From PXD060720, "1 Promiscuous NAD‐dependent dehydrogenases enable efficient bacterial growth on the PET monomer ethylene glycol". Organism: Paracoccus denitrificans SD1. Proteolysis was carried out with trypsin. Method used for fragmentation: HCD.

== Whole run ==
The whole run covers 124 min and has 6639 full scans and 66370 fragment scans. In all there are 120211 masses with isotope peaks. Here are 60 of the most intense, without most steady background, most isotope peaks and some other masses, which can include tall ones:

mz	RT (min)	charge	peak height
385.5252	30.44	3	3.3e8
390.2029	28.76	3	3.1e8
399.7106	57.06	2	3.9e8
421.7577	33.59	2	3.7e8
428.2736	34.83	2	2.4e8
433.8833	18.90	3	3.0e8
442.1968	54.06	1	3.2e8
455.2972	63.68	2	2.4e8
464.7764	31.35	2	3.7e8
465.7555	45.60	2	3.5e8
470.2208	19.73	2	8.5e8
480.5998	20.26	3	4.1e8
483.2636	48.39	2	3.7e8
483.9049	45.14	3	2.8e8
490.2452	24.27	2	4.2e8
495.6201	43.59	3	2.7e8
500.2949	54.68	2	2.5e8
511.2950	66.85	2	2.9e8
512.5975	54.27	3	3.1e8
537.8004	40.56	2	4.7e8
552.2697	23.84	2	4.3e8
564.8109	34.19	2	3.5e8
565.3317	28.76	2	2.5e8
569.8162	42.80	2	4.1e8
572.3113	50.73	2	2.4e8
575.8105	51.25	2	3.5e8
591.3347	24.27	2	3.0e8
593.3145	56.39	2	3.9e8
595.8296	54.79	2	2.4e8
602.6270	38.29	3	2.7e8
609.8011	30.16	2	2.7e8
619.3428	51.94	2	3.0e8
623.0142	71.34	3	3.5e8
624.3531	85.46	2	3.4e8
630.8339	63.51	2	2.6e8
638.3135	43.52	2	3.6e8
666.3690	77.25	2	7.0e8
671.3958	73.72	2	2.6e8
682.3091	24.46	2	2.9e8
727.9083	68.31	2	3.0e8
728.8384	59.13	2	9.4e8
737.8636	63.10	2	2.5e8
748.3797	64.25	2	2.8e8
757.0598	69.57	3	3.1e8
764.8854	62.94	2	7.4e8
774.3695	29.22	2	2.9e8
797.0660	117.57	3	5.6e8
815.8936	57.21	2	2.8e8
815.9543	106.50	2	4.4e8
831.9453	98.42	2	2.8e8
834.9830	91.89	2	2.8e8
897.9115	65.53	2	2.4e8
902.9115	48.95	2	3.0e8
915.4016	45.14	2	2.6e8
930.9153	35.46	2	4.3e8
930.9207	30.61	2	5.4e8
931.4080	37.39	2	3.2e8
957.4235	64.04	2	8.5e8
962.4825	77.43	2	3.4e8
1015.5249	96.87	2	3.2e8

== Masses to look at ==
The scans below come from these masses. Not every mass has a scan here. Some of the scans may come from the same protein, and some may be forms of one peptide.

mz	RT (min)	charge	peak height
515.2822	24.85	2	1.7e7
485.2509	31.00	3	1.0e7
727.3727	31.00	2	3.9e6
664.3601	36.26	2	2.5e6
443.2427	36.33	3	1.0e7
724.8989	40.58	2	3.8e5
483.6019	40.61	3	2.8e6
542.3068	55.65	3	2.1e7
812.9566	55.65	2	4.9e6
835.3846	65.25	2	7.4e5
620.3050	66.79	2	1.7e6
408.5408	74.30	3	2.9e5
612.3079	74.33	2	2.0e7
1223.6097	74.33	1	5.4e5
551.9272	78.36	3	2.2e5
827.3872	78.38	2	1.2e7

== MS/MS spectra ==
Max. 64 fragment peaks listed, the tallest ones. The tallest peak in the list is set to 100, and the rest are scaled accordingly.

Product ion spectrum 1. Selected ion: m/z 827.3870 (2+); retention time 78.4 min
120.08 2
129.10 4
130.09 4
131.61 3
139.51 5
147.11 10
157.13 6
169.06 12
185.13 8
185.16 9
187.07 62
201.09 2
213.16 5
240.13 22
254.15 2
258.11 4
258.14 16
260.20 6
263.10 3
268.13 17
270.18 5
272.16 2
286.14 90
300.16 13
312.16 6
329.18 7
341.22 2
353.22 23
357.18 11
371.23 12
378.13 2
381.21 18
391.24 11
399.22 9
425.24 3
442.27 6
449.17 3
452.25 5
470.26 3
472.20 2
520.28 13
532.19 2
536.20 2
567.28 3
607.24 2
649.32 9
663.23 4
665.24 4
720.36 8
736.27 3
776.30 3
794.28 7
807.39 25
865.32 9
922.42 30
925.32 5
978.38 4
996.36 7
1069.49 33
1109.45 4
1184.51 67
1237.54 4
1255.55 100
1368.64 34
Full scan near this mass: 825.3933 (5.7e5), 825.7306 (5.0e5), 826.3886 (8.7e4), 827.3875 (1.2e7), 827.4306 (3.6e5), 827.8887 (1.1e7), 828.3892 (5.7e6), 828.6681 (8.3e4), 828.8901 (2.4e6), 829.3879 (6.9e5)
Match: EGVIADFDSAEEMIK
Assignment confidence: secure, 99%
Identified fragments: 120.08 is F immonium, 129.10 is y1-H2O, 130.09 is y1-NH3, 147.11 is y1, 157.13 is internal IA-CO, 169.06 is b2-H2O, 185.13 is internal IA, 185.16 is internal VI-CO, 187.07 is b2, 201.09 is internal AE, 213.16 is internal VI, 258.14 is a3, 260.20 is y2, 263.10 is internal DF, 268.13 is b3-H2O, 270.18 is internal GVI, 286.14 is b3, 300.16 is internal IAD, 341.22 is internal GVIA, 371.23 is a4, 378.13 is internal DFD, 381.21 is b4-H2O, 391.24 is y3, 399.22 is b4, 442.27 is a5, 449.17 is internal ADFD, 452.25 is b5-H2O, 470.26 is b5, 520.28 is y4, 567.28 is b6-H2O, 649.32 is y5, 720.36 is y6, 807.39 is y7, 922.42 is y8, 1069.49 is y9, 1184.51 is y10, 1237.54 is y11-H2O, 1255.55 is y11, 1368.64 is y12

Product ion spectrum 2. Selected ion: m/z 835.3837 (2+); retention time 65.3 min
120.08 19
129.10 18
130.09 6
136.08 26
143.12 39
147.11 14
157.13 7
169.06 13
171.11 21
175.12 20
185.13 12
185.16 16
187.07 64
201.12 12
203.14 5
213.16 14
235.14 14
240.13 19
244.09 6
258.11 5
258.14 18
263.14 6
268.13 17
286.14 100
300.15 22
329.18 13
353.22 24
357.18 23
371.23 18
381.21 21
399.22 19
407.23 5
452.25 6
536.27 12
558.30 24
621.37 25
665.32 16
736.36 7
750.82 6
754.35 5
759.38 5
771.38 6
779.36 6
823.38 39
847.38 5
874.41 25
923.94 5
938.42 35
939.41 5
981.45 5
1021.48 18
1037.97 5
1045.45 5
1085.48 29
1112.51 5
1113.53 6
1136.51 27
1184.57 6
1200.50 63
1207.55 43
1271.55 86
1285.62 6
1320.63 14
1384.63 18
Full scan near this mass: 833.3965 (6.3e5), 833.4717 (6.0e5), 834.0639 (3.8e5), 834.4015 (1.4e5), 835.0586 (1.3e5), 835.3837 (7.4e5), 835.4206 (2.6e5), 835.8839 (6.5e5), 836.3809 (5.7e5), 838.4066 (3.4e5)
Compared with scan 1, this peptide measures about 15.99 Da heavier. Shared peaks include that scan's b2, b3, b4 and y1. Shifted by that mass: scan 1's y3 to 407.23, y4 to 536.27, y5 to 665.32, y6 to 736.36, y7 to 823.38.
Match: EGVIADFDSAEEM[Oxidation]IK
Assignment confidence: secure, 99%
Identified fragments: 120.08 is F immonium, 129.10 is y1-H2O, 130.09 is y1-NH3, 147.11 is y1, 157.13 is internal IA-CO, 169.06 is b2-H2O, 185.13 is internal IA, 185.16 is internal VI-CO, 187.07 is b2, 213.16 is internal VI, 258.14 is a3, 268.13 is b3-H2O, 286.14 is b3, 300.15 is internal IAD, 371.23 is a4, 381.21 is b4-H2O, 399.22 is b4, 407.23 is y3, 452.25 is b5-H2O, 536.27 is y4, 665.32 is y5, 736.36 is y6, 759.38 is y7-CH4SO, 823.38 is y7, 847.38 is b8, 874.41 is y8-CH4SO, 938.42 is y8, 1021.48 is y9-CH4SO, 1085.48 is y9, 1136.51 is y10-CH4SO, 1200.50 is y10, 1207.55 is y11-CH4SO, 1271.55 is y11, 1320.63 is y12-CH4SO, 1384.63 is y12

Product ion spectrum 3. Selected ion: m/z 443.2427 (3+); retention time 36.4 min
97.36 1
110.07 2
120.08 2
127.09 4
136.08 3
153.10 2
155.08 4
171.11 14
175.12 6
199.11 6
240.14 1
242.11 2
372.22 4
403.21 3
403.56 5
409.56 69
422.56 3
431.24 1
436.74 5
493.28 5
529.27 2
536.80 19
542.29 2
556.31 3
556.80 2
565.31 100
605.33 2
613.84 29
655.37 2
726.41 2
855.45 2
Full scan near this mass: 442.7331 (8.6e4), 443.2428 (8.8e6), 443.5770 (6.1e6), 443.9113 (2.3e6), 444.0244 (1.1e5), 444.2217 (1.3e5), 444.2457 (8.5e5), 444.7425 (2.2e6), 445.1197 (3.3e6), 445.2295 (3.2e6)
Match: TPGSIEAIRPMR
Assignment confidence: secure, 99%
Identified fragments: 127.09 is internal PG-CO, 155.08 is internal PG, 171.11 is a2, 175.12 is y1, 199.11 is b2, 242.11 is internal PGS, 372.22 is y6++, 403.21 is y3, 409.56 is y11+++, 436.74 is y7++, 493.28 is y8++, 536.80 is y9++, 542.29 is y4-NH3, 556.31 is y10-H2O++, 556.80 is y10-NH3++, 565.31 is y10++, 605.33 is y11-NH3++, 613.84 is y11++, 655.37 is y5-NH3, 726.41 is y6-NH3, 855.45 is y7-NH3

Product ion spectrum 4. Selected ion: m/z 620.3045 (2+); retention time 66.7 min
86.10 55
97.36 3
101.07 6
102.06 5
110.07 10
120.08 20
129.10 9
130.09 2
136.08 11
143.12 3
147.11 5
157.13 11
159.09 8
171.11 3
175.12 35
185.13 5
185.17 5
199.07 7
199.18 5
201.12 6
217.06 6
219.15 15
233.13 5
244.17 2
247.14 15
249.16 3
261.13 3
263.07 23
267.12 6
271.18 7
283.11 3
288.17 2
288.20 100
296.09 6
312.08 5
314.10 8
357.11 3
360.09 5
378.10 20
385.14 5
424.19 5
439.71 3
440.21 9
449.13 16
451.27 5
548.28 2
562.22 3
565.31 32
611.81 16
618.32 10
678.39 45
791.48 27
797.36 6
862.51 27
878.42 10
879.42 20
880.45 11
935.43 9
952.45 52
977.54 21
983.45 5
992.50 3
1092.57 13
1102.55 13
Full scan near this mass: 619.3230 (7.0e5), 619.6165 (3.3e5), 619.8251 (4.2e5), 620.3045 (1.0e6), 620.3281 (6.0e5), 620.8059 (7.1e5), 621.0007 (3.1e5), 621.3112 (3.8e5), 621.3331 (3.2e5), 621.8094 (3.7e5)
Match: M[Oxidation]DDALINYLR
Assignment confidence: secure, 99%
Identified fragments: 86.10 is L/I immonium, 136.08 is Y immonium, 157.13 is internal AL-CO, 175.12 is y1, 185.13 is internal AL, 199.07 is b2-CH4SO, 263.07 is b2, 271.18 is y2-NH3, 288.20 is y2, 314.10 is b3-CH4SO, 360.09 is b3-H2O, 378.10 is b3, 385.14 is b4-CH4SO, 449.13 is b4, 451.27 is y3, 548.28 is y4-NH3, 562.22 is b5, 565.31 is y4, 678.39 is y5, 791.48 is y6, 862.51 is y7, 977.54 is y8, 1092.57 is y9

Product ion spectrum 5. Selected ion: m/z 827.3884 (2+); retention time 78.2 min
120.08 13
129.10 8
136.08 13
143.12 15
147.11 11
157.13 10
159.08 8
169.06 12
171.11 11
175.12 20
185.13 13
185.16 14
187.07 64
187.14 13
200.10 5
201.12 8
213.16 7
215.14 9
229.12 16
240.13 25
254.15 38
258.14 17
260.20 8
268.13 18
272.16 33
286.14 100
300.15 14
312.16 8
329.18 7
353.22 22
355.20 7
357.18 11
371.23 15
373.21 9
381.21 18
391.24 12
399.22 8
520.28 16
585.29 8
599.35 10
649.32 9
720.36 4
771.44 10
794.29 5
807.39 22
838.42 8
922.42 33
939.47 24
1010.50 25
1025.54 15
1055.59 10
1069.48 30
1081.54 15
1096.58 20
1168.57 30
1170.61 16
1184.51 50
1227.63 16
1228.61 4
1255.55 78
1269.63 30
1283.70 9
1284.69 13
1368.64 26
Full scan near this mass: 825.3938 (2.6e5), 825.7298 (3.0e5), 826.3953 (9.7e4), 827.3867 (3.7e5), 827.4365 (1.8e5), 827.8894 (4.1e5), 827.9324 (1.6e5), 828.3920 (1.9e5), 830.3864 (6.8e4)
The same precursor as scan 1 and at about the same time. Recurring here: scan 1's y5, y6, y7, y8, y9, y10, y11 and y12.
Match: EGVIADFDSAEEMIK
Assignment confidence: secure, 99%
Identified fragments: 120.08 is F immonium, 129.10 is y1-H2O, 147.11 is y1, 157.13 is internal IA-CO, 159.08 is a2, 169.06 is b2-H2O, 185.13 is internal IA, 185.16 is internal VI-CO, 187.07 is b2, 213.16 is internal VI, 258.14 is a3, 260.20 is y2, 268.13 is b3-H2O, 286.14 is b3, 300.15 is internal IAD, 371.23 is a4, 381.21 is b4-H2O, 391.24 is y3, 399.22 is b4, 520.28 is y4, 585.29 is b6, 649.32 is y5, 720.36 is y6, 807.39 is y7, 922.42 is y8, 1069.48 is y9, 1184.51 is y10, 1255.55 is y11, 1368.64 is y12

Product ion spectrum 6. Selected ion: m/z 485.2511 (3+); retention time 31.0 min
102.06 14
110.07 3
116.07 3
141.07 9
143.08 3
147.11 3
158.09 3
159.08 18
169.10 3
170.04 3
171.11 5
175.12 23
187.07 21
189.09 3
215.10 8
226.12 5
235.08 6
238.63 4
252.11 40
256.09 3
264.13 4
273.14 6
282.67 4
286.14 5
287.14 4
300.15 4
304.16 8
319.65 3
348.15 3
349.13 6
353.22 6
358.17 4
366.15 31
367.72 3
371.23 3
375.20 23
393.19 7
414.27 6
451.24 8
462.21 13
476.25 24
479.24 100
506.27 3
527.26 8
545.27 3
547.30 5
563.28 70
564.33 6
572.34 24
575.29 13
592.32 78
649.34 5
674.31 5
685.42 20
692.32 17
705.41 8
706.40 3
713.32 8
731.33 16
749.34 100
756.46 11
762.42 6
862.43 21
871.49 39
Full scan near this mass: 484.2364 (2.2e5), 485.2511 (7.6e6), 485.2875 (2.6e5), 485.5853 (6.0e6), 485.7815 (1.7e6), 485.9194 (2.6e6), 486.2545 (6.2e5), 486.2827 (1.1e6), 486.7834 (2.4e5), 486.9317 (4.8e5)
Match: NHNLLIGESTAER
Assignment confidence: secure, 99%
Identified fragments: 102.06 is E immonium, 110.07 is H immonium, 158.09 is y1-NH3, 159.08 is internal GE-CO, 171.11 is internal IG, 175.12 is y1, 187.07 is internal GE, 189.09 is internal ST, 235.08 is b2-NH3, 238.63 is y4++, 252.11 is b2, 273.14 is y5-H2O++, 287.14 is y2-NH3, 300.15 is internal IGE, 304.16 is y2, 349.13 is b3-NH3, 358.17 is y3-NH3, 366.15 is b3, 375.20 is y3, 451.24 is a4, 462.21 is b4-NH3, 476.25 is y4, 479.24 is b4, 545.27 is y5-H2O, 563.28 is y5, 575.29 is b5-NH3, 592.32 is b5, 674.31 is y6-H2O, 692.32 is y6, 705.41 is b6, 731.33 is y7-H2O, 749.34 is y7, 762.42 is b7, 862.43 is y8
Probable co-eluting peptide: VNAISAGPIK, 2+, precursor 485.29. Ions: 147.11 is y1, 414.27 is y4, 572.34 is y6, 685.42 is y7, 756.46 is y8

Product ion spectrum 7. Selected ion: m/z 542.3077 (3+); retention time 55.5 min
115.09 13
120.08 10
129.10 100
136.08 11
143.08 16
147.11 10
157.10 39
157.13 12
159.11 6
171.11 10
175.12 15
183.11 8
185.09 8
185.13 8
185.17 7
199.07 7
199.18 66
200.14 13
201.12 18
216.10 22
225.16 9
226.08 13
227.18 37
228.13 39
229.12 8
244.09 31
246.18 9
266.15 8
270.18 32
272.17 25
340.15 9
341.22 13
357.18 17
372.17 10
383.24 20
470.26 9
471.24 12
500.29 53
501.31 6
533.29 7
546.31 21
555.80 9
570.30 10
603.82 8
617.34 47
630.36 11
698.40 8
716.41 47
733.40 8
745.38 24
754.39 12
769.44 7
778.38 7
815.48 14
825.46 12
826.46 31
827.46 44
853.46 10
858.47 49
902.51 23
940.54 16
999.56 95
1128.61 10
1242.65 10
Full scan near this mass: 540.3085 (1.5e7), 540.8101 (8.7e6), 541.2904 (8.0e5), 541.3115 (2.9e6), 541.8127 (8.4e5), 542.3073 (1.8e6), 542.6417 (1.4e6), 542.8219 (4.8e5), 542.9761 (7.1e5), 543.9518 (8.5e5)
Match: GVILNEPSVVAYHVK
Assignment confidence: secure, 99%
Identified fragments: 129.10 is a2, 136.08 is Y immonium, 147.11 is y1, 157.10 is b2, 171.11 is internal VA, 185.09 is internal PS, 199.18 is internal IL-CO, 200.14 is internal LN-CO, 216.10 is internal NE-CO, 226.08 is internal NE-H2O, 227.18 is internal IL, 228.13 is internal LN, 244.09 is internal NE, 246.18 is y2, 270.18 is b3, 341.22 is internal ILN, 357.18 is internal LNE, 372.17 is internal AYH, 383.24 is y3, 470.26 is internal ILNE, 471.24 is internal VAYH, 500.29 is y9++, 546.31 is y4, 555.80 is y10-H2O++, 617.34 is y5, 716.41 is y6, 815.48 is y7, 902.51 is y8, 999.56 is y9, 1128.61 is y10

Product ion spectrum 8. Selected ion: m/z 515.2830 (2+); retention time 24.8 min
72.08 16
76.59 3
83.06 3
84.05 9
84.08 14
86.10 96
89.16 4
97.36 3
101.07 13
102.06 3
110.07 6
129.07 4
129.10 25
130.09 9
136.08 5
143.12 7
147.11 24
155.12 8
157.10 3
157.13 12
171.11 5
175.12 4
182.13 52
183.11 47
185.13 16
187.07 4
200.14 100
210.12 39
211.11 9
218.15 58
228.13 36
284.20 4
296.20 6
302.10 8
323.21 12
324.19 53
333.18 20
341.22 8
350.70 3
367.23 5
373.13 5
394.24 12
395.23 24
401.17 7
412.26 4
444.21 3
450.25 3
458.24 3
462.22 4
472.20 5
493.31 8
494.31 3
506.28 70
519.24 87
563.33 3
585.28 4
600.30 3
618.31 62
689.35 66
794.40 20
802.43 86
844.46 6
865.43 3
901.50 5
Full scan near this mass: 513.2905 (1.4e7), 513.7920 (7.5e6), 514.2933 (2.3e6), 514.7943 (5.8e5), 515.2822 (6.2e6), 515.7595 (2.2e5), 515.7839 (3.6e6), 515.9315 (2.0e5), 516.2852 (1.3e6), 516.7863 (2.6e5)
Match: QVLAVGEDAK
Assignment confidence: secure, 99%
Identified fragments: 72.08 is V immonium, 84.05 is E-H2O immonium, 84.08 is K-NH3 immonium, 86.10 is L/I immonium, 101.07 is a1, 102.06 is E immonium, 129.10 is y1-H2O, 130.09 is y1-NH3, 143.12 is internal AV-CO, 147.11 is y1, 157.10 is internal VG, 157.13 is internal LA-CO, 171.11 is internal AV, 185.13 is internal LA, 187.07 is internal GE, 200.14 is a2, 210.12 is b2-H2O, 211.11 is b2-NH3, 218.15 is y2, 228.13 is b2, 284.20 is internal VLA, 302.10 is internal GED, 323.21 is b3-H2O, 324.19 is b3-NH3, 333.18 is y3, 341.22 is b3, 373.13 is internal GEDA, 394.24 is b4-H2O, 395.23 is b4-NH3, 401.17 is internal VGED, 412.26 is b4, 444.21 is y4-H2O, 462.22 is y4, 493.31 is b5-H2O, 506.28 is parent-H2O++, 519.24 is y5, 600.30 is y6-H2O, 618.31 is y6, 689.35 is y7, 794.40 is b8-H2O, 802.43 is y8, 901.50 is y9

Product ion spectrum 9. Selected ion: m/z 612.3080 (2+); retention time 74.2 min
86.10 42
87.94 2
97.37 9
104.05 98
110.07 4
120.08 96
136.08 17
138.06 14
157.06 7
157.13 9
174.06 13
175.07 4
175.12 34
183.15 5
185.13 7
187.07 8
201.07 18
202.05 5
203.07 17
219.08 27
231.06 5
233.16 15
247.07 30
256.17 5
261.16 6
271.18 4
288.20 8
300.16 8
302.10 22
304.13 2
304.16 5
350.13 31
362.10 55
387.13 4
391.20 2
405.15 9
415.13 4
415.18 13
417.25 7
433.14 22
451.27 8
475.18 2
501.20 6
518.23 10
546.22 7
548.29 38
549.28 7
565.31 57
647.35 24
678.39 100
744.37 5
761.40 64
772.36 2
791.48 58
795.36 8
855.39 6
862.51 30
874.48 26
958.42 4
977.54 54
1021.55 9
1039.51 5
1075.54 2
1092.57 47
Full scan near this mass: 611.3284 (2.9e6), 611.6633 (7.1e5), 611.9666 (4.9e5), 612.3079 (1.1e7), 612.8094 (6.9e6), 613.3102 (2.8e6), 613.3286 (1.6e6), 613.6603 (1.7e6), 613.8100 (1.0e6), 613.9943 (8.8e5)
Compared with scan 4, the neutral mass is about 15.99 Da lighter. The peaks in common include that scan's y2, y3, y4, y5, y6, y7, y8 and y9. Shifted by that mass: scan 4's b2 to 247.07, b3 to 362.10, b4 to 433.14, b5 to 546.22.
Match: MDDALINYLR
Assignment confidence: secure, 99%
Identified fragments: 86.10 is L/I immonium, 104.05 is M immonium, 136.08 is Y immonium, 157.13 is internal AL-CO, 175.12 is y1, 185.13 is internal AL, 187.07 is internal DA, 203.07 is internal DD-CO, 219.08 is a2, 231.06 is internal DD, 247.07 is b2, 271.18 is y2-NH3, 288.20 is y2, 300.16 is internal DAL, 302.10 is internal DDA, 362.10 is b3, 391.20 is internal INY, 405.15 is a4, 415.13 is b4-H2O, 415.18 is internal DDAL, 433.14 is b4, 451.27 is y3, 518.23 is a5, 546.22 is b5, 548.29 is y4-NH3, 565.31 is y4, 678.39 is y5, 791.48 is y6, 862.51 is y7, 977.54 is y8, 1075.54 is y9-NH3, 1092.57 is y9

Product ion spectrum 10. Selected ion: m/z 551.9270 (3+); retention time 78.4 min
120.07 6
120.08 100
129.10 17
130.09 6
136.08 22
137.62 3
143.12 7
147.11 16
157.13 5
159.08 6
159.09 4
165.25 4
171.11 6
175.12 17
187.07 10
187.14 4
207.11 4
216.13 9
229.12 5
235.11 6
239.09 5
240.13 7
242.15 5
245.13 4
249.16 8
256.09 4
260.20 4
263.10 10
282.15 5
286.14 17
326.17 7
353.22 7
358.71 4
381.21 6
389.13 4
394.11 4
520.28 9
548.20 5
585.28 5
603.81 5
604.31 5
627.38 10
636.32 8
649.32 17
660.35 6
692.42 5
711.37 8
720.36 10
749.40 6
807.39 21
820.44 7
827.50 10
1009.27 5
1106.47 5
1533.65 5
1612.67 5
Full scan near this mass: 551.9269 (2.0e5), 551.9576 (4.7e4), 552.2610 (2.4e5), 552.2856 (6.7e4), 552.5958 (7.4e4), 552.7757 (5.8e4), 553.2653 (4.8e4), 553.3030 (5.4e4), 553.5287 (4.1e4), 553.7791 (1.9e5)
The same neutral mass as scan 1, in a different charge state and at about the same time. The peaks in common include that scan's b2, b3, y1, y2, y4, y5, y6 and y7.
Match: EGVIADFDSAEEMIK
Assignment confidence: secure, 99%
Identified fragments: 120.08 is F immonium, 129.10 is y1-H2O, 130.09 is y1-NH3, 147.11 is y1, 159.08 is a2, 187.07 is b2, 235.11 is internal DF-CO, 245.13 is internal MI, 260.20 is y2, 263.10 is internal DF, 286.14 is b3, 381.21 is b4-H2O, 520.28 is y4, 585.28 is b6, 649.32 is y5, 720.36 is y6, 807.39 is y7

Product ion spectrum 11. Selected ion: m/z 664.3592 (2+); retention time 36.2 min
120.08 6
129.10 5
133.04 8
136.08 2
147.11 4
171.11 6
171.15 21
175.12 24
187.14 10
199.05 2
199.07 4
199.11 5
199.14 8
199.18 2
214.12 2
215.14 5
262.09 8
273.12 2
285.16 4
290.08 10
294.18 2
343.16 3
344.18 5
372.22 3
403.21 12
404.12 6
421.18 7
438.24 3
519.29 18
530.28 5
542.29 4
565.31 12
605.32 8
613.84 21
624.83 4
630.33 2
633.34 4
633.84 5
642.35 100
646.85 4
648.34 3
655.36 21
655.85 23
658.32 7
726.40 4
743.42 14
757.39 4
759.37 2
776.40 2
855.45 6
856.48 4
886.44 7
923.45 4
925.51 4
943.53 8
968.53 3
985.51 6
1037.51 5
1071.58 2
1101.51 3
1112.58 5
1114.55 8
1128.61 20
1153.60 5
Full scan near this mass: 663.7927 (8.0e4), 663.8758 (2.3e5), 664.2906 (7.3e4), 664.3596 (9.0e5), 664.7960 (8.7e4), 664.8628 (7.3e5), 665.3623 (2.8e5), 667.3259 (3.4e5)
The same neutral mass as scan 3, at another charge and at about the same time. Recurring here: scan 3's b2, y1, y3, y6++, y10++ and y11++.
Match: TPGSIEAIRPMR
Assignment confidence: secure, 99%
Identified fragments: 171.11 is a2, 175.12 is y1, 199.11 is b2, 343.16 is b4, 372.22 is y6++, 403.21 is y3, 438.24 is b5-H2O, 542.29 is y4-NH3, 565.31 is y10++, 605.32 is y11-NH3++, 613.84 is y11++, 655.36 is parent-H2O++, 655.85 is parent-NH3++, 726.40 is y6-NH3, 855.45 is y7-NH3, 925.51 is b9, 968.53 is y8-NH3, 1112.58 is y10-NH3, 1153.60 is b11

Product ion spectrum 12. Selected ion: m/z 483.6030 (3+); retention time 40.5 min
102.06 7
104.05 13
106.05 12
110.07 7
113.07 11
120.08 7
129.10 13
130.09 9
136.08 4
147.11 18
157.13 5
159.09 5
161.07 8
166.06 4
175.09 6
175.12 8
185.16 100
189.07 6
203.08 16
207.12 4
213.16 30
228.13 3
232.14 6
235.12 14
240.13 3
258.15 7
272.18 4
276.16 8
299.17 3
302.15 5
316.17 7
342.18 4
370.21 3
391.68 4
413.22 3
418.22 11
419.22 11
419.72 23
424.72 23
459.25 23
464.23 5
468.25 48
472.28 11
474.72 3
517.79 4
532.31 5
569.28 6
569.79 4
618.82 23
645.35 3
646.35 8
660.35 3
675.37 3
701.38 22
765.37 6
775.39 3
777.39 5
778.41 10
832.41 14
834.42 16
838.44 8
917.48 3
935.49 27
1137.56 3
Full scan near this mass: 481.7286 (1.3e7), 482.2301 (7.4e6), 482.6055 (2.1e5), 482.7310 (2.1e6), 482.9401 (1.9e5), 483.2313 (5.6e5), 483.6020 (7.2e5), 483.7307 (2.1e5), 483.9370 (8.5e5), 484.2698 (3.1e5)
Match: VIVCVPHGATPVEK
Assignment confidence: probable, 90%
Identified fragments: 102.06 is E immonium, 110.07 is H immonium, 129.10 is y1-H2O, 130.09 is y1-NH3, 147.11 is y1, 175.09 is internal VC-CO, 185.16 is a2, 203.08 is internal VC, 207.12 is internal PH-CO, 213.16 is b2, 235.12 is internal PH, 258.15 is y2-H2O, 276.16 is y2, 302.15 is internal VCV, 316.17 is internal IVC, 419.72 is y8++, 459.25 is y9-H2O++, 464.23 is internal PHGAT, 468.25 is y9++, 472.28 is y4, 517.79 is y10++, 618.82 is y12++, 675.37 is y13++, 701.38 is y7, 838.44 is y8, 917.48 is y9-H2O, 935.49 is y9

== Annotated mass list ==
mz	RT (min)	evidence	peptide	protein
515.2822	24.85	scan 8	QVLAVGEDAK	mreB
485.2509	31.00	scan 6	NHNLLIGESTAER	mreB
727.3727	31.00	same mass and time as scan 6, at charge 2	NHNLLIGESTAER	mreB
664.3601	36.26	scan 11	TPGSIEAIRPMR	mreB
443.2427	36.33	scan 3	TPGSIEAIRPMR	mreB
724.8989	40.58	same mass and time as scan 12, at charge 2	VIVCVPHGATPVEK	mreB
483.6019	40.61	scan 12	VIVCVPHGATPVEK	mreB
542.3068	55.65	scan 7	GVILNEPSVVAYHVK	mreB
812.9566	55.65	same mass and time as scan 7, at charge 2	GVILNEPSVVAYHVK	mreB
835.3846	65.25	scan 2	EGVIADFDSAEEM[Oxidation]IK	mreB
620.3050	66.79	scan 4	M[Oxidation]DDALINYLR	mreB
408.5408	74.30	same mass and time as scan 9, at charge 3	MDDALINYLR	mreB
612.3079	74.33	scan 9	MDDALINYLR	mreB
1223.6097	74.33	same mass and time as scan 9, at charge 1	MDDALINYLR	mreB
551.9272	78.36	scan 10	EGVIADFDSAEEMIK	mreB
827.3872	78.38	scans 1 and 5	EGVIADFDSAEEMIK	mreB

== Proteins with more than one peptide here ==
- Scans 1, 2, 3, 4, 5, 6, 7, 8, 9, 10, 11 and 12: 7 peptides of Cell shape-determining protein MreB (mreB, A1B9A4). These scans cover residues 50-64, 69-78, 84-110, 127-140, 211-220 and 222-234 of its 366 residues.